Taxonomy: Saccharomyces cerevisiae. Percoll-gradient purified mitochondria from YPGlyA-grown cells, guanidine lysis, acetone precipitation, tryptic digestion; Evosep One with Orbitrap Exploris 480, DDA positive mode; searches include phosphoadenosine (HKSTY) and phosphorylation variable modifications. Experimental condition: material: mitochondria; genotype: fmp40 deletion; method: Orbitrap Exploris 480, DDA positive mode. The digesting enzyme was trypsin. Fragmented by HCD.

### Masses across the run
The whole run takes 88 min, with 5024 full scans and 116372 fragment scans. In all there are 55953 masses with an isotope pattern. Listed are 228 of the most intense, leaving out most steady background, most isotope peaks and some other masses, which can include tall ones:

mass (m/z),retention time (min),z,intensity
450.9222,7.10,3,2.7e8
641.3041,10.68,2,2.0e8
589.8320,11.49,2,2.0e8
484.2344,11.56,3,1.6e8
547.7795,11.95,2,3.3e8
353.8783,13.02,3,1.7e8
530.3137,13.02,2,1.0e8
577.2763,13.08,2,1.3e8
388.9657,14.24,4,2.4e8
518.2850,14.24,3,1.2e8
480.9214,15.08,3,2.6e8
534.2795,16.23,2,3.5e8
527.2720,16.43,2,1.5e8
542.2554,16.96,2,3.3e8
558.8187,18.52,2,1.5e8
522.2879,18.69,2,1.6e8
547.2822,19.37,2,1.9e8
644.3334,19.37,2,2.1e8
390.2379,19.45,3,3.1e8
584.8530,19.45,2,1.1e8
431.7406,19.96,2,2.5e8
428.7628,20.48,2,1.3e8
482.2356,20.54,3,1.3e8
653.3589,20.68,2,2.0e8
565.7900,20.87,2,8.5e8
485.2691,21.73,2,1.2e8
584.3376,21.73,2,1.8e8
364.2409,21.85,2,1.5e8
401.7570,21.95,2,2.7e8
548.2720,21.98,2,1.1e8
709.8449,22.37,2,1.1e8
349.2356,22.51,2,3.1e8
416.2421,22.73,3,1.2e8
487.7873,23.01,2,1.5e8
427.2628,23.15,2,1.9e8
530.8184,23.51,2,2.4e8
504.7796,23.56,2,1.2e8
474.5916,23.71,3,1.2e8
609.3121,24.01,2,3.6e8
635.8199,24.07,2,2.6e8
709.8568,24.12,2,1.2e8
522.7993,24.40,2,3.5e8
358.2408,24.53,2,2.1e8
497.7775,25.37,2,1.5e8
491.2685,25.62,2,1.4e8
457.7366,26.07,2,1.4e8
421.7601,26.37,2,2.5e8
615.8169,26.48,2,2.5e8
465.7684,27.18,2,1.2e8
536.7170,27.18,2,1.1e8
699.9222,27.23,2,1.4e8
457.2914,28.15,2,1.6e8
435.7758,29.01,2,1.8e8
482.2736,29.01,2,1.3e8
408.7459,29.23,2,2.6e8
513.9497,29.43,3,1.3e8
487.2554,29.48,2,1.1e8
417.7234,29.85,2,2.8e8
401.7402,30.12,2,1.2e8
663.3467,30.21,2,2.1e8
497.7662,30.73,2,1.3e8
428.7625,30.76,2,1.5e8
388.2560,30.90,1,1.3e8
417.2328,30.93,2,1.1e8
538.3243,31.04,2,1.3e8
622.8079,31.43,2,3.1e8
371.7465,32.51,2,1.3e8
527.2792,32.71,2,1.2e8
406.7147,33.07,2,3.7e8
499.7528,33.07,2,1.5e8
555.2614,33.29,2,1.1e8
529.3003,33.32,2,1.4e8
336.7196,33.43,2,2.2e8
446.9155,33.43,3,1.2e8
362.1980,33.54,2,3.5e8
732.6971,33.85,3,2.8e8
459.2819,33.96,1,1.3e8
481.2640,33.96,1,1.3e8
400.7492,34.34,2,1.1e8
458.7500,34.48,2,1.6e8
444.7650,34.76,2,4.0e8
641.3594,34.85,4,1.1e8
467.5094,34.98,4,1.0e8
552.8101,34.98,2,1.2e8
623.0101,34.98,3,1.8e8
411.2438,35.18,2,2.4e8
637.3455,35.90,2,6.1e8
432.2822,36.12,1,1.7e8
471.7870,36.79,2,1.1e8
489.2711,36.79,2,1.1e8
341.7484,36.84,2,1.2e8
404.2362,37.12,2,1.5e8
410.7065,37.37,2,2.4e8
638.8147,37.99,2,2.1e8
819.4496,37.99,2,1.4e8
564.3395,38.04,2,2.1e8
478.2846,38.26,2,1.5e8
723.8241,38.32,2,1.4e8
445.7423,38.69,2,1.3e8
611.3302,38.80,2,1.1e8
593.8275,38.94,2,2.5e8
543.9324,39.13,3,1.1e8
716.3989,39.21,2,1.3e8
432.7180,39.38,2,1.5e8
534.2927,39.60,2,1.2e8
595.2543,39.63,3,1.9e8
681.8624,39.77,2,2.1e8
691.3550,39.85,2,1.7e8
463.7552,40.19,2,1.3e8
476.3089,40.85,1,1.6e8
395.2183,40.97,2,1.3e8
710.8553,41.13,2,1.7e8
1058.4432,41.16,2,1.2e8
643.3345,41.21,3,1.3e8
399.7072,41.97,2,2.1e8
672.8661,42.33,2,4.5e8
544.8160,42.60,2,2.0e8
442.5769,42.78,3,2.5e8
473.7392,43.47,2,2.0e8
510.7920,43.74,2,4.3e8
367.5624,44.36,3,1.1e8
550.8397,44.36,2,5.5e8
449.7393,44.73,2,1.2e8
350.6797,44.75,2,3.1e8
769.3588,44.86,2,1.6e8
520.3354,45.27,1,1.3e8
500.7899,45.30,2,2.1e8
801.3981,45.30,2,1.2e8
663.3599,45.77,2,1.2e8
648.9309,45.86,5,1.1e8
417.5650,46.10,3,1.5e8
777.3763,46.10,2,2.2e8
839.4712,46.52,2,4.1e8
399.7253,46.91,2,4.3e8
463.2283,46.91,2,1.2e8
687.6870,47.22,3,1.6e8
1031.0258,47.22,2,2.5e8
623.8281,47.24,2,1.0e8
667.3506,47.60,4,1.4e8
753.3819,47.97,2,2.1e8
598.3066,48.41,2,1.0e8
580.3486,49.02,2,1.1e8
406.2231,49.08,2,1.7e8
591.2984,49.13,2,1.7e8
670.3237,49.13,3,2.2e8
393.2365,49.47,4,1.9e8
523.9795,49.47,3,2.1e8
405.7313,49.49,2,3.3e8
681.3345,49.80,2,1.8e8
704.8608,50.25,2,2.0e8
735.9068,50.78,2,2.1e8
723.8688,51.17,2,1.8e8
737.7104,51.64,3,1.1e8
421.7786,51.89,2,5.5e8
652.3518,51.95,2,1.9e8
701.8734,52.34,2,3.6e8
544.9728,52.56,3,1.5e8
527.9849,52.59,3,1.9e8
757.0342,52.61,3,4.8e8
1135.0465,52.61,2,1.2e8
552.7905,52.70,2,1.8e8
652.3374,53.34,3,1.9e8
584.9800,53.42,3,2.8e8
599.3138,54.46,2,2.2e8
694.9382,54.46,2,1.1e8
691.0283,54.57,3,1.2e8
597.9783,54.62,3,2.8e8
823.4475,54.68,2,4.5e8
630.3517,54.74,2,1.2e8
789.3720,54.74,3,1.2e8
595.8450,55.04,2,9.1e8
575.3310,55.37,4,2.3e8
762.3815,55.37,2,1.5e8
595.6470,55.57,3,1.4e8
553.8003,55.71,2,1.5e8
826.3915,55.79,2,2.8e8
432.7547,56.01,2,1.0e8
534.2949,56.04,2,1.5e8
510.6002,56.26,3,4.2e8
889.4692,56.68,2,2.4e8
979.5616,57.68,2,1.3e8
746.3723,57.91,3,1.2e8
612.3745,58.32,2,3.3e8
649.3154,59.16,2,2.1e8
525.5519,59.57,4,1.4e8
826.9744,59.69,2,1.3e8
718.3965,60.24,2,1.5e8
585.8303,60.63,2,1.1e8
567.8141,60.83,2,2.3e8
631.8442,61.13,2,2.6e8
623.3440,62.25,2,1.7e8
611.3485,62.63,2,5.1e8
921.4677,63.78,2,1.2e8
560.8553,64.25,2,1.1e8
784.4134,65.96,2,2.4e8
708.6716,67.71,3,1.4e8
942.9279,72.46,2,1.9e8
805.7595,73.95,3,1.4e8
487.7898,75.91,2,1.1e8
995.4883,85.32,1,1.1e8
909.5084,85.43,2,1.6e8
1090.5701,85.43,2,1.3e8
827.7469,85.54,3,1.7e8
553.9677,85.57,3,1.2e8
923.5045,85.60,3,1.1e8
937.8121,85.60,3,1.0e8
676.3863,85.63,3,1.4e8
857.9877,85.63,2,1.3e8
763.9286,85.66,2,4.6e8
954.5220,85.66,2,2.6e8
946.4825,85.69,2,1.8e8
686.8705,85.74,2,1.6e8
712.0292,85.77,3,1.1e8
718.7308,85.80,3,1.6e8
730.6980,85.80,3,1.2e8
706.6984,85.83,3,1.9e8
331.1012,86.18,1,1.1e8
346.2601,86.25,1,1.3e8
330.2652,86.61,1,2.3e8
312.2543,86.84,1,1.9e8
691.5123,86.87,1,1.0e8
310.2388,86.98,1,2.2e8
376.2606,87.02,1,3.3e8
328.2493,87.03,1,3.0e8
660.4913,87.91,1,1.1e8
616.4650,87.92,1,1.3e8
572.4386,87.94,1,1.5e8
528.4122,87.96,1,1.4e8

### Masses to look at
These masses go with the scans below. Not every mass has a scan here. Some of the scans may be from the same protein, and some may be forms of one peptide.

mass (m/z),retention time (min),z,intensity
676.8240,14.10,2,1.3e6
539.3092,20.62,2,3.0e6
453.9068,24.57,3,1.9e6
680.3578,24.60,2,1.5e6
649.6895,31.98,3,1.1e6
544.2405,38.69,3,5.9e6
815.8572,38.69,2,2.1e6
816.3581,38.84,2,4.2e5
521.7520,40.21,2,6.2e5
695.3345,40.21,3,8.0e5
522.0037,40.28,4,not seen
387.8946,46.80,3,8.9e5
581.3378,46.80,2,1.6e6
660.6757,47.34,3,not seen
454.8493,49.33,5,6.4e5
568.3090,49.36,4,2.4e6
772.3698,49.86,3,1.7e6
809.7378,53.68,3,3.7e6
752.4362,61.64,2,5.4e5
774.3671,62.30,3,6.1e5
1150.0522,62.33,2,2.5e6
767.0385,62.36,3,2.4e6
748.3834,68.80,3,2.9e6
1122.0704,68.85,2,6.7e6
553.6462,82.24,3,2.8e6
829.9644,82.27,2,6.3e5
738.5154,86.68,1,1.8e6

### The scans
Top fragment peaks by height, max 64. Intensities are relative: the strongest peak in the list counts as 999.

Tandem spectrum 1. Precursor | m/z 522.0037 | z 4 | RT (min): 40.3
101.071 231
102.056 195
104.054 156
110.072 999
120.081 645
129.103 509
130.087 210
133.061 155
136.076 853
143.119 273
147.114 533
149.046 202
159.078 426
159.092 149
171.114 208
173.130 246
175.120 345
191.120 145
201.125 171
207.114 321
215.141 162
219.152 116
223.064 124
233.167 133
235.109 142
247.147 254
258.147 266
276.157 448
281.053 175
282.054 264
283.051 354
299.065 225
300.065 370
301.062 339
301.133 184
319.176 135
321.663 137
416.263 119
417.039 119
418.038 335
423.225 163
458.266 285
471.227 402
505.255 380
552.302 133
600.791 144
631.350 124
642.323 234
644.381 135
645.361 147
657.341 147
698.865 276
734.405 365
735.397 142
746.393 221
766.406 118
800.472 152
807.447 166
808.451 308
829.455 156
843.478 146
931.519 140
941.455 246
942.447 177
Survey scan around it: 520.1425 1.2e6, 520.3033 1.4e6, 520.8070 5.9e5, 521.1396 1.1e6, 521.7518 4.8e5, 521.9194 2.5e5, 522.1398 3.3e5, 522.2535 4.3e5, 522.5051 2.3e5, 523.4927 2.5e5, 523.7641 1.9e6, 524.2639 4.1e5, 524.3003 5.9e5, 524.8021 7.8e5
Sequences that fit:
1. NNEIYHISATPAMHWSGR via the M+1 peak 0.45
2. NN(deam)EIYHISATPAMHWSGR 0.30
3. N(deam)NEIYHISATPAMHWSGR 0.10
4. another sequence or form 0.15
Either deamidation, or the instrument picked a heavier isotope.
From: N-acyl-phosphatidylethanolamine-hydrolyzing phospholipase D, mitochondrial (FMP30, Q02883)
Marked peaks, taking the likeliest candidate:
- 175.120: y1
- 319.176: y3
- 505.255: y4
- 642.323: y5
- 321.663: y5^2+
- 941.455: y8
- 600.791: y11^2+
- 657.341: y12^2+
- 471.227: b4
- 102.056: imm E
- 104.054: imm M
- 110.072: imm H
- 136.076: imm Y
- 159.092: imm W

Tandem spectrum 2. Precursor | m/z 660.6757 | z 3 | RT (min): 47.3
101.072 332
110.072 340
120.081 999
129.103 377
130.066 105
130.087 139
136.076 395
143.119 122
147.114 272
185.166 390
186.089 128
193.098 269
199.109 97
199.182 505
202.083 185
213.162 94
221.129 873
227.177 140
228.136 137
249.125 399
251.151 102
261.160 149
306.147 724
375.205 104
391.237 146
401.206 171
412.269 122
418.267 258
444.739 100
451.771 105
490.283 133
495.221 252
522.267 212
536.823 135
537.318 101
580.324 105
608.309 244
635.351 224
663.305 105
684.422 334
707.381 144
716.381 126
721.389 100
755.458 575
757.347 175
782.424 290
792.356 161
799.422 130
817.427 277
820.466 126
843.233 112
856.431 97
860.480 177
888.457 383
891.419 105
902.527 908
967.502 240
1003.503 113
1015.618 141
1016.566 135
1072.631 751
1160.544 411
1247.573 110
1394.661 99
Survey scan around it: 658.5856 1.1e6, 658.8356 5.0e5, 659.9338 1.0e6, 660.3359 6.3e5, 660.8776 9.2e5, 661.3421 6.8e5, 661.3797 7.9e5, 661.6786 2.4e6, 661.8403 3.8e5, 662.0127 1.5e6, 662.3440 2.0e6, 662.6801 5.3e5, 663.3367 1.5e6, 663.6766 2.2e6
Sequences that fit:
1. VLDELHIPTAVEENEGSK 0.90
From: N-acyl-phosphatidylethanolamine-hydrolyzing phospholipase D, mitochondrial (FMP30, Q02883)
Marked peaks:
- 147.114: y1
- 663.305: y6
- 792.356: y7
- 891.419: y8
- 1160.544: y11
- 213.162: b2
- 707.381: b6
- 820.466: b7
- 129.103: y1-18
- 130.087: y1-17
- 185.166: a2
- 110.072: imm H

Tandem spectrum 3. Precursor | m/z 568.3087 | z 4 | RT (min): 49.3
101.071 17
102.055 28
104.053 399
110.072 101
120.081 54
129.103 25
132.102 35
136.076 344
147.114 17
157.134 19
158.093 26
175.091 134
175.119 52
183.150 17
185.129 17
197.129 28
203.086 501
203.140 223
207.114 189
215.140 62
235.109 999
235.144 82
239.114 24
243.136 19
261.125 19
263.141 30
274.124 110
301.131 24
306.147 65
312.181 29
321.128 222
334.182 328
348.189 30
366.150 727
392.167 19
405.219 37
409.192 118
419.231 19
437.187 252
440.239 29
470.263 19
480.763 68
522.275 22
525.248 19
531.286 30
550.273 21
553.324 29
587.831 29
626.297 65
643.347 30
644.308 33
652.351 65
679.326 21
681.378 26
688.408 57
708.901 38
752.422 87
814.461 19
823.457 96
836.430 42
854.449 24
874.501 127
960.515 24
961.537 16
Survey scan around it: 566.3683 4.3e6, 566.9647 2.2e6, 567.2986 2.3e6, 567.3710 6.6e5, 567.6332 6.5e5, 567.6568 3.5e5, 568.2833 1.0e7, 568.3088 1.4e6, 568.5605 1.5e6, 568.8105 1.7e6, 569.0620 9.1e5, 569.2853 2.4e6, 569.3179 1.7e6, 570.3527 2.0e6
Sequences that fit:
1. EIYHTPLLELTHAAQLQHR 0.99
From: Biotin synthase, mitochondrial (BIO2, P32451)
Marked peaks:
- 175.119: y1
- 312.181: y2
- 440.239: y3
- 553.324: y4
- 681.378: y5
- 752.422: y6
- 823.457: y7
- 960.515: y8
- 480.763: y8^2+
- 531.286: y9^2+
- 587.831: y10^2+
- 652.351: y11^2+
- 708.901: y12^2+
- 243.136: b2
- 644.308: b5
- 854.449: b7
- 158.093: y1-17
- 643.347: y11-18^2+
- 525.248: b4-18
- 626.297: b5-18
- 836.430: b7-18
- 102.055: a1
- 215.140: a2
- 101.071: imm Q
- 110.072: imm H
- 136.076: imm Y

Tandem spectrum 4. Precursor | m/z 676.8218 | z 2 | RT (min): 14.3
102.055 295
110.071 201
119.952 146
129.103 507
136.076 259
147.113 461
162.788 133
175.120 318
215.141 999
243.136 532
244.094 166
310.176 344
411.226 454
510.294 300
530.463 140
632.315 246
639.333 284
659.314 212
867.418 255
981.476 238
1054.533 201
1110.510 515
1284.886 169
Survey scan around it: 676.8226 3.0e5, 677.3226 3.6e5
Sequences that fit:
1. LEENNNEVTYK 0.99
From: N-acyl-phosphatidylethanolamine-hydrolyzing phospholipase D, mitochondrial (FMP30, Q02883)
Marked peaks:
- 147.113: y1
- 310.176: y2
- 411.226: y3
- 510.294: y4
- 639.333: y5
- 867.418: y7
- 981.476: y8
- 1110.510: y9
- 243.136: b2
- 129.103: y1-18
- 215.141: a2
- 244.094: int(EN)
- 102.055: imm E
- 136.076: imm Y

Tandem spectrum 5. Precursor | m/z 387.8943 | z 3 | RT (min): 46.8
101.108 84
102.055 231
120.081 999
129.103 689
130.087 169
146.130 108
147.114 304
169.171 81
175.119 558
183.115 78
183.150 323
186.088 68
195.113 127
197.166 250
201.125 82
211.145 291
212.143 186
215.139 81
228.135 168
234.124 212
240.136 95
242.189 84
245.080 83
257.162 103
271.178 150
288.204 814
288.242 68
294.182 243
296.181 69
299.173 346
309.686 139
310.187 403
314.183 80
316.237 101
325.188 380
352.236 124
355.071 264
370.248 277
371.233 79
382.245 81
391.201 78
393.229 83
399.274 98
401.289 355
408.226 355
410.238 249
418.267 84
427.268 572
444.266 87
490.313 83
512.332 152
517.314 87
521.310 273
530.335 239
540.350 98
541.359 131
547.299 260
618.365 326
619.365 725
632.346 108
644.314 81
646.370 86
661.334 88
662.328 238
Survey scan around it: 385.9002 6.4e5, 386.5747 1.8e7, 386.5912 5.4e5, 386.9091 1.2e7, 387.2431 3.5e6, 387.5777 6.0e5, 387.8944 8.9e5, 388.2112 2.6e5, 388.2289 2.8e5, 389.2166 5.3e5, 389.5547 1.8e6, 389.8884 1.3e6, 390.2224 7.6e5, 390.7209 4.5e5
Sequences that fit:
1. KLQFDEILR 0.99
From: Biotin synthase, mitochondrial (BIO2, P32451)
Marked peaks:
- 175.119: y1
- 288.204: y2
- 401.289: y3
- 530.335: y4
- 242.189: b2
- 370.248: b3
- 517.314: b4
- 632.346: b5
- 271.178: y2-17
- 512.332: y4-18
- 314.183: y5-18^2+
- 352.236: b3-18
- 101.108: a1
- 102.055: imm E
- 120.081: imm F
Probably co-isolated: KQGLLPLNFK (3+), giving y1 147.114, b2 257.162, y2 294.182, y3 408.226, b4 427.268, y4 521.310, b5 540.350, y5 618.365

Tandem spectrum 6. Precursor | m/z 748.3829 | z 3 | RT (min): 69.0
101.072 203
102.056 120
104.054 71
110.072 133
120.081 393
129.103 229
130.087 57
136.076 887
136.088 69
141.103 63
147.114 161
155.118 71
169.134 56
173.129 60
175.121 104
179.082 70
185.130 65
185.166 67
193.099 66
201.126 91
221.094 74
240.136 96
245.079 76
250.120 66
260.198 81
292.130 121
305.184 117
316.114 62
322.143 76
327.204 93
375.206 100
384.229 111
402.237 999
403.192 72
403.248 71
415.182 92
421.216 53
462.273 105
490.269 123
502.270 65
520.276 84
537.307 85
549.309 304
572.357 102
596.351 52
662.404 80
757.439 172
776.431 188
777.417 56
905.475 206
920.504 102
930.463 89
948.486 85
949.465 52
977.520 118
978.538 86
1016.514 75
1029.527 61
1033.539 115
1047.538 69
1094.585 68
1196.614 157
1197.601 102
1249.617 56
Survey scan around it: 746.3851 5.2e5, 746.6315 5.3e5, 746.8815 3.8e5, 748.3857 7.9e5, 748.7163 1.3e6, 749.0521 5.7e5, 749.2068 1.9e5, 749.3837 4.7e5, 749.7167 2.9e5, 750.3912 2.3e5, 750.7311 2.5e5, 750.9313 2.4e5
Sequences that fit:
1. YGTVVIADEVYQENIFPGTK 0.99
From: Alanine aminotransferase, mitochondrial (ALT1, P52893)
Marked peaks:
- 147.114: y1
- 305.184: y3
- 402.237: y4
- 549.309: y5
- 662.404: y6
- 776.431: y7
- 905.475: y8
- 1033.539: y9
- 1196.614: y10
- 221.094: b2
- 322.143: b3
- 421.216: b4
- 520.276: b5
- 948.486: b9
- 1047.538: b10
- 129.103: y1-18
- 130.087: y1-17
- 384.229: y4-18
- 1016.514: y9-17
- 403.192: b4-18
- 502.270: b5-18
- 930.463: b9-18
- 1029.527: b10-18
- 193.099: a2
- 173.129: int(TV-28)
- 185.130: int(IA)
- 201.126: int(TV)
- 245.079: int(DE)
- 292.130: int(YQ)
- 316.114: int(ADE)
- 375.206: int(NIF)
- 415.182: int(ADEV)
- 101.072: imm Q
- 102.056: imm E
- 120.081: imm F
- 136.076: imm Y

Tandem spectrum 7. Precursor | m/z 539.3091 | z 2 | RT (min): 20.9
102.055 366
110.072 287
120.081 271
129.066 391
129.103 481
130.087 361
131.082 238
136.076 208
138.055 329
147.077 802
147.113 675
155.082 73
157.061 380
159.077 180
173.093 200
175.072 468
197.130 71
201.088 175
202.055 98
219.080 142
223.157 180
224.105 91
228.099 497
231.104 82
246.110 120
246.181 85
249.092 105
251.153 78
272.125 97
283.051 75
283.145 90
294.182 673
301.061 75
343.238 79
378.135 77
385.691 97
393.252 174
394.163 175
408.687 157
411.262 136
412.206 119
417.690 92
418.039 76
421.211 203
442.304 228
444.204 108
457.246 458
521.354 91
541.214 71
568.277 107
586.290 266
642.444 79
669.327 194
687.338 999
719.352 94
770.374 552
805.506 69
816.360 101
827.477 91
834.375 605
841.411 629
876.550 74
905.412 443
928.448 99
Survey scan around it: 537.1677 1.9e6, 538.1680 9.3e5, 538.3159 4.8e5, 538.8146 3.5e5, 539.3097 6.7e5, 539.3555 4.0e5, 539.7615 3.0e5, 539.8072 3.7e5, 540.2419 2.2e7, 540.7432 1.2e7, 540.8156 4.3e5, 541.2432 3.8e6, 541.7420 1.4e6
Sequences that fit:
1. HINPQEVLK 0.90
From: N-acyl-phosphatidylethanolamine-hydrolyzing phospholipase D, mitochondrial (FMP30, Q02883)
Marked peaks:
- 147.113: y1
- 827.477: y7
- 251.153: b2
- 719.352: b6
- 129.103: y1-18
- 130.087: y1-17
- 457.246: b8-18^2+
- 223.157: a2
- 102.055: imm E
- 110.072: imm H

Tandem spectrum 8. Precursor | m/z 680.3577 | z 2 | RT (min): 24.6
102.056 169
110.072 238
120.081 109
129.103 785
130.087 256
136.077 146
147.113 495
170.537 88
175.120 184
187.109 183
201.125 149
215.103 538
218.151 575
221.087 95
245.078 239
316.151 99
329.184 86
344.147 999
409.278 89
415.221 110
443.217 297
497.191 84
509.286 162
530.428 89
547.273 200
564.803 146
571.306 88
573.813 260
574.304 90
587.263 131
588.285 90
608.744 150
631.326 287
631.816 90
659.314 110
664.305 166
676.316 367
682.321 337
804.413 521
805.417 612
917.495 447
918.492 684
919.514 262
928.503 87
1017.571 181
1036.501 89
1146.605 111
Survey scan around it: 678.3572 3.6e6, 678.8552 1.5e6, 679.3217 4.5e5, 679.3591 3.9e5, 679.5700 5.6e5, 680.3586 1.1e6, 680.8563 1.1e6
Sequences that fit:
1. VDEVIKEAEEAK 0.99
From: Biotin synthase, mitochondrial (BIO2, P32451)
Marked peaks:
- 147.113: y1
- 218.151: y2
- 547.273: y5
- 676.316: y6
- 804.413: y7
- 917.495: y8
- 215.103: b2
- 344.147: b3
- 443.217: b4
- 129.103: y1-18
- 130.087: y1-17
- 201.125: y2-17
- 329.184: y3-18
- 187.109: a2
- 316.151: a3
- 415.221: a4
- 245.078: int(DE)
- 102.056: imm E

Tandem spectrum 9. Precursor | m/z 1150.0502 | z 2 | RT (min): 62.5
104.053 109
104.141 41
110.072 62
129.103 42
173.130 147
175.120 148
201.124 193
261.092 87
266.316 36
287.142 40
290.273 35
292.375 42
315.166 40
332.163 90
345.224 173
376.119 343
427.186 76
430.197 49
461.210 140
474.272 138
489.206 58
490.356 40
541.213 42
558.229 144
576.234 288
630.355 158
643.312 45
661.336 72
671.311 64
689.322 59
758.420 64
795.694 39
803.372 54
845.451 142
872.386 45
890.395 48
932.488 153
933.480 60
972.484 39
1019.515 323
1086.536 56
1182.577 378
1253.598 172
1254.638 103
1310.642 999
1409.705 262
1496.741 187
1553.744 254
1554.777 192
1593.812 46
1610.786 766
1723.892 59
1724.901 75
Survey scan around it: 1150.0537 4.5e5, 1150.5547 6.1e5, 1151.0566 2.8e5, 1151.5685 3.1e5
Sequences that fit:
1. SLMEDIGGSVGAYSSSQGVEGIR 0.99
From: Alanine aminotransferase, mitochondrial (ALT1, P52893)
Marked peaks:
- 175.120: y1
- 345.224: y3
- 474.272: y4
- 630.355: y6
- 758.420: y7
- 845.451: y8
- 932.488: y9
- 1019.515: y10
- 1182.577: y11
- 1253.598: y12
- 1310.642: y13
- 1409.705: y14
- 1496.741: y15
- 1553.744: y16
- 1610.786: y17
- 1723.892: y18
- 201.124: b2
- 332.163: b3
- 461.210: b4
- 576.234: b5
- 689.322: b6
- 803.372: b8
- 890.395: b9
- 558.229: b5-18
- 671.311: b6-18
- 872.386: b9-18
- 173.130: a2
- 261.092: int(ME)
- 315.166: int(IGGS)
- 376.119: int(MED)
- 489.206: int(LMED)
- 104.053: imm M
- 1724.901: y18 13C

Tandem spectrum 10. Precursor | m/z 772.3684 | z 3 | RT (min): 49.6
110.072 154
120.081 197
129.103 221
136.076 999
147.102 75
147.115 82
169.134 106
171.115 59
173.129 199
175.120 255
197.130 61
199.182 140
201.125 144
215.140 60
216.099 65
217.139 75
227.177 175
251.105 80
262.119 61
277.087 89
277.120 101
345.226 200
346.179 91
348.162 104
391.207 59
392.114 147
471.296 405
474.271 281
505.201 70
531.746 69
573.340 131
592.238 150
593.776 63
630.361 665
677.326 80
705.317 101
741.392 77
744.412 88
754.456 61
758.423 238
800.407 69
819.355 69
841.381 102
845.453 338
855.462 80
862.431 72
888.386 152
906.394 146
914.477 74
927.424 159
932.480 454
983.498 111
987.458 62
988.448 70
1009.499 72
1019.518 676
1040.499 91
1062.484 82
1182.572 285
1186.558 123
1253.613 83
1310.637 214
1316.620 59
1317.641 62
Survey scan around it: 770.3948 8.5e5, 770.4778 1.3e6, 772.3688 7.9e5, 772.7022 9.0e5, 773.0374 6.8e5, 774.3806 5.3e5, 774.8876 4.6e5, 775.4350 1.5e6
Against scan 9, this peptide measures about 16.00 Da heavier. The peaks in common include that scan's y6, y7, y8, y9, y10, y11, y12 and y13. Moved by the same mass: scan 9's b3 to 348.162, b5 to 592.238, b6 to 705.317, b8 to 819.355, b9 to 906.394.
Sequences that fit:
1. SLM(ox)EDIGGSVGAYSSSQGVEGIR 0.99
From: Alanine aminotransferase, mitochondrial (ALT1, P52893)
Marked peaks:
- 175.120: y1
- 345.226: y3
- 474.271: y4
- 573.340: y5
- 630.361: y6
- 758.423: y7
- 845.453: y8
- 932.480: y9
- 1019.518: y10
- 1182.572: y11
- 1253.613: y12
- 1310.637: y13
- 862.431: y18^2+
- 201.125: b2
- 348.162: b3
- 592.238: b5
- 705.317: b6
- 819.355: b8
- 906.394: b9
- 1062.484: b11
- 741.392: y7-17
- 914.477: y9-18
- 888.386: b9-18
- 987.458: b10-18
- 173.129: a2
- 677.326: a6
- 171.115: int(IG)
- 216.099: int(SQ)
- 251.105: int(YS)
- 277.087: int(M(ox)E)
- 392.114: int(M(ox)ED)
- 505.201: int(LM(ox)ED)
- 136.076: imm Y

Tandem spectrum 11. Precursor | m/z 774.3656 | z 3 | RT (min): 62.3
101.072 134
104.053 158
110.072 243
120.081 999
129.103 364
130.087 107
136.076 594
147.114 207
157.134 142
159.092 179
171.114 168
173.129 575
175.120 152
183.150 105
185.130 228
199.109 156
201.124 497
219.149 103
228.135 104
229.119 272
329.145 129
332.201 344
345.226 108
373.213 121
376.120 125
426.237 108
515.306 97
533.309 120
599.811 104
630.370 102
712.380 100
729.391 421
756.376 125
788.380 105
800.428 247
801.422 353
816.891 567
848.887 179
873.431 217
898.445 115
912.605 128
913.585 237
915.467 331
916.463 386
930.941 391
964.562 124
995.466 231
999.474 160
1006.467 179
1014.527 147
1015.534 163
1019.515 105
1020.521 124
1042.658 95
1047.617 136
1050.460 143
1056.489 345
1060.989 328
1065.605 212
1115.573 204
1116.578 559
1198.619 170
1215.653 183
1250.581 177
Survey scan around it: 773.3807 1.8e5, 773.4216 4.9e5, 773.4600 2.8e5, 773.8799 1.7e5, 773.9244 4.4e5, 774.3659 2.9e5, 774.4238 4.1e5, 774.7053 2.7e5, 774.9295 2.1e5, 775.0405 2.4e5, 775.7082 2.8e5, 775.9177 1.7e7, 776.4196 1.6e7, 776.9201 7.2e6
Sequences that fit:
1. SLMEDIGGSVGAYSSSQGVEGIR, carrying a sodium ion in place of a proton (+21.982 Da) at an undetermined site 0.40
2. another sequence or form 0.60
From: Alanine aminotransferase, mitochondrial (ALT1, P52893), if the peptide is right
Marked peaks:
- 175.120: y1
- 345.226: y3
- 788.380: y16^2+
- 816.891: y17^2+
- 873.431: y18^2+
- 930.941: y19^2+
- 995.466: y20^2+
- 1060.989: y21^2+
- 201.124: b2
- 173.129: a2
- 228.135: int(IGG)
- 376.120: int(MED)
- 101.072: imm Q
- 104.053: imm M
- 136.076: imm Y

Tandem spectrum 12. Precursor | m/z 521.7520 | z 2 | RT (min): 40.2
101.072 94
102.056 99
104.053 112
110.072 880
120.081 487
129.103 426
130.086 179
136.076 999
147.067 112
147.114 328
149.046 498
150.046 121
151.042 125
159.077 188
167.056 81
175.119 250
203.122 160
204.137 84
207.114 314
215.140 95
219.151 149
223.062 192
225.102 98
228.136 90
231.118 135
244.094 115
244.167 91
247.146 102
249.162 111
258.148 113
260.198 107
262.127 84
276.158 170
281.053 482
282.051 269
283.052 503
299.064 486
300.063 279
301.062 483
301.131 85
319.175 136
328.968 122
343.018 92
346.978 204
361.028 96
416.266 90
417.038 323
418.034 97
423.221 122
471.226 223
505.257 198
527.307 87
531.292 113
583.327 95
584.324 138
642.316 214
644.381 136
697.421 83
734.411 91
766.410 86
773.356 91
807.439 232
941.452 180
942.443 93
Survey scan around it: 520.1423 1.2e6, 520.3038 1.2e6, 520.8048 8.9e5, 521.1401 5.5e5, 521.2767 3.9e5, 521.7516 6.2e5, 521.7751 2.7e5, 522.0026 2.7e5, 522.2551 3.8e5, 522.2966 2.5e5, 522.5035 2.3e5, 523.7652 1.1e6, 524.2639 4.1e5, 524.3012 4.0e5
Sequences that fit:
1. TPAMHWSGR 0.90
From: N-acyl-phosphatidylethanolamine-hydrolyzing phospholipase D, mitochondrial (FMP30, Q02883)
Marked peaks:
- 175.119: y1
- 319.175: y3
- 505.257: y4
- 642.316: y5
- 773.356: y6
- 941.452: y8
- 471.226: y8^2+
- 104.053: imm M
- 110.072: imm H

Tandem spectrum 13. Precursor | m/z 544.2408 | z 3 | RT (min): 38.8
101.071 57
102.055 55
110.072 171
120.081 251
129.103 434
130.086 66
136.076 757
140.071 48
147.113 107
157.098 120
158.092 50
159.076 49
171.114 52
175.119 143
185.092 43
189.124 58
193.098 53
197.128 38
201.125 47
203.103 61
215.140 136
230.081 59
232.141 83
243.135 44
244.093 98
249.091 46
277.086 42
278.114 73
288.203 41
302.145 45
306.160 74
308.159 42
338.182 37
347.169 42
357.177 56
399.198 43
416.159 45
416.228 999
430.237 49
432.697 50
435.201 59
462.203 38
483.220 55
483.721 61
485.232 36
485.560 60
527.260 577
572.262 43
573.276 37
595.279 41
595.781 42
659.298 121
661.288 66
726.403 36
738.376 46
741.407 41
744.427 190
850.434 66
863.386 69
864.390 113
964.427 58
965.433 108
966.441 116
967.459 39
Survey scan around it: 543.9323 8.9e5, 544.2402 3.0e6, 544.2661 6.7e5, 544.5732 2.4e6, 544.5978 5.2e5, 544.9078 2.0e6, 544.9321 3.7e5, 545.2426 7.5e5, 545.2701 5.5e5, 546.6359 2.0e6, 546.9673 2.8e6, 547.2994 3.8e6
Sequences that fit:
1. GGYM(ox)ELTGFSHEMR 0.99
From: Alanine aminotransferase, mitochondrial (ALT1, P52893)
Marked peaks:
- 175.119: y1
- 306.160: y2
- 435.201: y3
- 572.262: y4
- 659.298: y5
- 863.386: y7
- 964.427: y8
- 278.114: b3
- 158.092: y1-17
- 102.055: imm E
- 110.072: imm H
- 120.081: imm F
- 136.076: imm Y

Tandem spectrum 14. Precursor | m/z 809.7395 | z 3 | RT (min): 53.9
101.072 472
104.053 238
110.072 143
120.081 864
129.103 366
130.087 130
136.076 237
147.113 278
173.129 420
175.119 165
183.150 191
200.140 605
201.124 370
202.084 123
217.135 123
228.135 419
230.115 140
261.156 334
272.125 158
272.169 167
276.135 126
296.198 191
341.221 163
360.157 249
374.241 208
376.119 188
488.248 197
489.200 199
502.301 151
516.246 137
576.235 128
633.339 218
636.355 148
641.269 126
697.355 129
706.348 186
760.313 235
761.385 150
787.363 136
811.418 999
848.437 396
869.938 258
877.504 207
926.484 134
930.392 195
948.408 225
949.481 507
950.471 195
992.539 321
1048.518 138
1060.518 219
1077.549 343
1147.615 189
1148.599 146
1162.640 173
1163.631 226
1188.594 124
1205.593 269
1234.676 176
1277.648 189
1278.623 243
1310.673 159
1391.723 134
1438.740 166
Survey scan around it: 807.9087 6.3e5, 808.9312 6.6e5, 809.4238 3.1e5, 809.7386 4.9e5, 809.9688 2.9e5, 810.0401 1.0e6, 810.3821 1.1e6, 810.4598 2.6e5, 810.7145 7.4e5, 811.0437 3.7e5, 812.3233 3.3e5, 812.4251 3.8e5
Against scan 9, this peptide measures about 128.11 Da heavier. The peaks in common include that scan's b2 and b5. Shifted by that mass: scan 9's y10 to 1147.615 (y11 here), y11 to 1310.673 (y12 here), y13 to 1438.740 (y14 here).
Sequences that fit:
1. SLMEDIGGSVGAYSSSQGVEGIRK 0.90
From: Alanine aminotransferase, mitochondrial (ALT1, P52893)
Marked peaks:
- 147.113: y1
- 1147.615: y11
- 1310.673: y12
- 1438.740: y14
- 869.938: y18^2+
- 926.484: y19^2+
- 1048.518: y21^2+
- 201.124: b2
- 576.235: b5
- 129.103: y1-18
- 130.087: y1-17
- 200.140: y3-17^2+
- 173.129: a2
- 202.084: int(GGS)
- 228.135: int(IGG)
- 376.119: int(MED)
- 489.200: int(LMED)
- 101.072: imm Q
- 104.053: imm M
- 136.076: imm Y

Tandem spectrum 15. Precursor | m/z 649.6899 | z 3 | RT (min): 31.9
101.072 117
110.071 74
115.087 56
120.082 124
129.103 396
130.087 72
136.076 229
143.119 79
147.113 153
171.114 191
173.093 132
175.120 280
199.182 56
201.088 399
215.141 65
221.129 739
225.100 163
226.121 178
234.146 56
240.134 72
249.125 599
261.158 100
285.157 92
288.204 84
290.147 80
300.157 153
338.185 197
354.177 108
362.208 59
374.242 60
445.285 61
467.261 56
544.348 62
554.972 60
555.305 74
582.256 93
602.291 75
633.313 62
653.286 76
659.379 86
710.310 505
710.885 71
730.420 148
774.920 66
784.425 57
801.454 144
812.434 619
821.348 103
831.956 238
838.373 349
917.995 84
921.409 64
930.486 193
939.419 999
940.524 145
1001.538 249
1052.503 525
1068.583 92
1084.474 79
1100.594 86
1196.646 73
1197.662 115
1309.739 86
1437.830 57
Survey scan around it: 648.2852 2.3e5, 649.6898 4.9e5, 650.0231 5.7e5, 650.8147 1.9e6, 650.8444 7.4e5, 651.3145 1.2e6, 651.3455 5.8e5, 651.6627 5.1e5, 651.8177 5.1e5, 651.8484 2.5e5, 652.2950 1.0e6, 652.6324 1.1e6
Sequences that fit:
1. IGNPQQLQQKPLTYYR 0.99
From: Alanine aminotransferase, mitochondrial (ALT1, P52893)
Marked peaks:
- 175.120: y1
- 338.185: y2
- 602.291: y4
- 812.434: y6
- 940.524: y7
- 1068.583: y8
- 1196.646: y9
- 1309.739: y10
- 831.956: y13^2+
- 554.972: y13^3+
- 171.114: b2
- 285.157: b3
- 710.885: y11-17^2+
- 774.920: y12-17^2+
- 143.119: a2
- 354.177: int(PQQ)
- 467.261: int(PQQL)
- 101.072: imm Q
- 136.076: imm Y
- 555.305: y13^3+ 13C

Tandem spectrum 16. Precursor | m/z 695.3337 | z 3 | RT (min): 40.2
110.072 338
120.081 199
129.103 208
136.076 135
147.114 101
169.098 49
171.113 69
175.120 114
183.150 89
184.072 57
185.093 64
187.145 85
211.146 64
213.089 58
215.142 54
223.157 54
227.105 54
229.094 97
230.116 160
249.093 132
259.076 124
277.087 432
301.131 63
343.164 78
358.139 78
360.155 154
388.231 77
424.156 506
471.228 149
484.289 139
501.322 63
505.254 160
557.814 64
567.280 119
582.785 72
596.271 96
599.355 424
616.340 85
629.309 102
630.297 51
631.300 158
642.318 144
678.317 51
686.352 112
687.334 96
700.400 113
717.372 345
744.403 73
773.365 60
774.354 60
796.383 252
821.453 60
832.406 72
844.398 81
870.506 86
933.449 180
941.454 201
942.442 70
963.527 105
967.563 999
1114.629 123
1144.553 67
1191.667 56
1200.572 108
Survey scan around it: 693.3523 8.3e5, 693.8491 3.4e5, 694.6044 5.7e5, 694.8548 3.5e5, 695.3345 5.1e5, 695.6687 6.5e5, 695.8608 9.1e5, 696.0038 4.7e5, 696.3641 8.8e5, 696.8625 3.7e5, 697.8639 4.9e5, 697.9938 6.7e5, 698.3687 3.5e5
Against scan 12, this peptide measures about 1041.49 Da heavier. The two peak together, so the shorter may have broken off the longer in the ion source. Shared peaks include scan 12's y1, y4, y5, y6 and y8.
Sequences that fit:
1. NNEIYHISATPAMHWSGR 0.99
From: N-acyl-phosphatidylethanolamine-hydrolyzing phospholipase D, mitochondrial (FMP30, Q02883)
Marked peaks:
- 175.120: y1
- 505.254: y4
- 642.318: y5
- 773.365: y6
- 844.398: y7
- 941.454: y8
- 1200.572: y11
- 229.094: b2
- 358.139: b3
- 471.228: b4
- 110.072: imm H
- 136.076: imm Y

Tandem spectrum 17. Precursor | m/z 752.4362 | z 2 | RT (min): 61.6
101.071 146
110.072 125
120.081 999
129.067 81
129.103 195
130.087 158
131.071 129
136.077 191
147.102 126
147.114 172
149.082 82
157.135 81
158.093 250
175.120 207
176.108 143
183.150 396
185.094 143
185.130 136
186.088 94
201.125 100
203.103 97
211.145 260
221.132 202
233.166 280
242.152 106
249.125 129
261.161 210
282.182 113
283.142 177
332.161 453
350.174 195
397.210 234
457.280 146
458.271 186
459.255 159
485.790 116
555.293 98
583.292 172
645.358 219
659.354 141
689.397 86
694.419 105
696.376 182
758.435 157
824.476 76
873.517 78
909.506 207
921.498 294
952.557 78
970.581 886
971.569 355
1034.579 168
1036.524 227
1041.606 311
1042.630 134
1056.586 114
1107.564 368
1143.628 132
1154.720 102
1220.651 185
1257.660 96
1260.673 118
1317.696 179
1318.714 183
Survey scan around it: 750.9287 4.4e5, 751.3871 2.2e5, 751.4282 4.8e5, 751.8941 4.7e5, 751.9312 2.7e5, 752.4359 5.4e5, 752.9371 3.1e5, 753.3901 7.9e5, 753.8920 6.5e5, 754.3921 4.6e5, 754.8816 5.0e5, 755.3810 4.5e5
Sequences that fit:
1. TTFLAPGLEWIKK 0.99
From: Alanine aminotransferase, mitochondrial (ALT1, P52893)
Marked peaks:
- 147.114: y1
- 873.517: y7
- 970.581: y8
- 485.790: y8^2+
- 1041.606: y9
- 203.103: b2
- 350.174: b3
- 129.103: y1-18
- 130.087: y1-17
- 952.557: y8-18
- 185.094: b2-18
- 332.161: b3-18
- 282.182: int(LAP)
- 397.210: int(PGLE)
- 583.292: int(PGLEW)
- 696.376: int(PGLEWI)
- 120.081: imm F

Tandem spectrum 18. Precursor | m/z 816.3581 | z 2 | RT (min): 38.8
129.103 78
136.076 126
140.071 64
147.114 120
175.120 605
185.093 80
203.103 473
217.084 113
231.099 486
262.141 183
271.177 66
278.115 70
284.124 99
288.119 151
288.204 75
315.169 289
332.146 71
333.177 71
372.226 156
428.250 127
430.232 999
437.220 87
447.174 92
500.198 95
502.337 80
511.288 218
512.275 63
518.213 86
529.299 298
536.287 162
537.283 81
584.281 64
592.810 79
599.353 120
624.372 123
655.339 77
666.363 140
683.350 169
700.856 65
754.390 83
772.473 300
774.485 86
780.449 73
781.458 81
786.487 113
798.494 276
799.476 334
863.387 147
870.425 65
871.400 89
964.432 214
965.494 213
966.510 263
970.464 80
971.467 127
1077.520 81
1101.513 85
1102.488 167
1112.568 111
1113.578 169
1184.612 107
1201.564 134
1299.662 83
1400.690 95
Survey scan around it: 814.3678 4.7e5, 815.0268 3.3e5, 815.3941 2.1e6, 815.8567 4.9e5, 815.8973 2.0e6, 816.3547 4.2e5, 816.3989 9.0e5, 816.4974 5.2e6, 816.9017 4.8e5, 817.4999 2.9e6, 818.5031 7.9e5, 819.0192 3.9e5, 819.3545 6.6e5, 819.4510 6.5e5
Sequences that fit:
1. GGYM(ox)ELTGFSHEMR via the M+1 peak 0.80
2. another sequence or form 0.20
From: Alanine aminotransferase, mitochondrial (ALT1, P52893), if the peptide is right
Marked peaks:
- 175.120: y1
- 863.387: y7
- 964.432: y8
- 1077.520: y9
- 278.115: b3
- 136.076: imm Y

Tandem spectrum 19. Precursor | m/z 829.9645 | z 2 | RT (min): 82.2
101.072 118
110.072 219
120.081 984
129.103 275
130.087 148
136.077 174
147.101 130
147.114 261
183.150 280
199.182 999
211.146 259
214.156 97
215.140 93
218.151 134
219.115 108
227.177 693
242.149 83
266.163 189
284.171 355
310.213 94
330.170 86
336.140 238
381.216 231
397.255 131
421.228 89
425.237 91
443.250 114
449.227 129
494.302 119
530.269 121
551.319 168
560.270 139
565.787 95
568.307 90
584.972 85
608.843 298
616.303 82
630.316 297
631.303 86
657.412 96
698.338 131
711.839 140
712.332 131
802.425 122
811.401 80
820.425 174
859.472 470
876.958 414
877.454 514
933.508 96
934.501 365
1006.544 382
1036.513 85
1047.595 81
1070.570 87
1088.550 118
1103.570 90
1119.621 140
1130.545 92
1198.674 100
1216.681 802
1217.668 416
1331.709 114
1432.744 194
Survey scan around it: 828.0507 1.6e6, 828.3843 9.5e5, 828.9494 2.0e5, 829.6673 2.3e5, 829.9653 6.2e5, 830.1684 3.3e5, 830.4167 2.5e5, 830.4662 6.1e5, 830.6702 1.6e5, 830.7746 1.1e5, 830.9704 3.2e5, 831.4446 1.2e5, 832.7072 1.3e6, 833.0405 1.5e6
Sequences that fit:
1. ILTDPLFSDFLIHK 0.99
From: N-acyl-phosphatidylethanolamine-hydrolyzing phospholipase D, mitochondrial (FMP30, Q02883)
Marked peaks:
- 147.114: y1
- 284.171: y2
- 397.255: y3
- 657.412: y5
- 859.472: y7
- 1006.544: y8
- 1119.621: y9
- 1216.681: y10
- 608.843: y10^2+
- 1331.709: y11
- 1432.744: y12
- 227.177: b2
- 443.250: b4
- 129.103: y1-18
- 130.087: y1-17
- 266.163: y2-18
- 421.228: y7-18^2+
- 551.319: y9-18^2+
- 1198.674: y10-18
- 310.213: b3-18
- 425.237: b4-18
- 199.182: a2
- 183.150: int(PL-28)
- 211.146: int(PL)
- 215.140: int(LT)
- 330.170: int(LTD)
- 110.072: imm H
- 120.081: imm F

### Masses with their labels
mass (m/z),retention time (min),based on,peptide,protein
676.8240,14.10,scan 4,LEENNNEVTYK,FMP30
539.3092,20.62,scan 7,HINPQEVLK,FMP30
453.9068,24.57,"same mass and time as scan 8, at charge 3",VDEVIKEAEEAK,BIO2
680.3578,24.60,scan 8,VDEVIKEAEEAK,BIO2
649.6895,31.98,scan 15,IGNPQQLQQKPLTYYR,ALT1
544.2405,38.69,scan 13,GGYM(ox)ELTGFSHEMR,ALT1
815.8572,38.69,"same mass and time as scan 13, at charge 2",GGYM(ox)ELTGFSHEMR,ALT1
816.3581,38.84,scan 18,GGYM(ox)ELTGFSHEMR via the M+1 peak (uncertain),"ALT1, if the peptide is right"
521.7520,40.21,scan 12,TPAMHWSGR,FMP30
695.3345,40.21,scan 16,NNEIYHISATPAMHWSGR,FMP30
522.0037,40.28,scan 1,NNEIYHISATPAMHWSGR via the M+1 peak (uncertain),FMP30
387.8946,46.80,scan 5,KLQFDEILR,BIO2
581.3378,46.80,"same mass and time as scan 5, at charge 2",KLQFDEILR,BIO2
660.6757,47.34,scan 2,VLDELHIPTAVEENEGSK,FMP30
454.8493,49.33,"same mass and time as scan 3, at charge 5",EIYHTPLLELTHAAQLQHR,BIO2
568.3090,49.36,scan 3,EIYHTPLLELTHAAQLQHR,BIO2
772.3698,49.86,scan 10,SLM(ox)EDIGGSVGAYSSSQGVEGIR,ALT1
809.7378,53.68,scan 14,SLMEDIGGSVGAYSSSQGVEGIRK,ALT1
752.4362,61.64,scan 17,TTFLAPGLEWIKK,ALT1
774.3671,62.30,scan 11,"SLMEDIGGSVGAYSSSQGVEGIR, carrying a sodium ion in place of a proton (+21.982 Da) at an undetermined site (only a guess)","ALT1, if the peptide is right"
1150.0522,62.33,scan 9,SLMEDIGGSVGAYSSSQGVEGIR,ALT1
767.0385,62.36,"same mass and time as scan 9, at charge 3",SLMEDIGGSVGAYSSSQGVEGIR,ALT1
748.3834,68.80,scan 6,YGTVVIADEVYQENIFPGTK,ALT1
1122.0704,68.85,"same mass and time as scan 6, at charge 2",YGTVVIADEVYQENIFPGTK,ALT1
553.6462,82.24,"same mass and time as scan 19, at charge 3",ILTDPLFSDFLIHK,FMP30
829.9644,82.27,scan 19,ILTDPLFSDFLIHK,FMP30
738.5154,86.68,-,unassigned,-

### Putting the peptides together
- Scans 1, 2, 4, 7, 12, 16 and 19: 6 peptides of N-acyl-phosphatidylethanolamine-hydrolyzing phospholipase D, mitochondrial (FMP30, Q02883). These scans cover residues 91-101, 186-203, 225-238, 319-336 and 403-411 of its 468 residues.
- Scans 3, 5 and 8: 3 peptides of Biotin synthase, mitochondrial (BIO2, P32451). These scans cover residues 60-78, 124-135 and 291-299 of its 375 residues.
- Scans 6, 9, 10, 13, 14, 15 and 17: 6 peptides of Alanine aminotransferase, mitochondrial (ALT1, P52893). These scans cover residues 159-174, 209-232, 361-380, 422-435 and 566-578 of its 592 residues. Scans 11 and 18 may belong here too.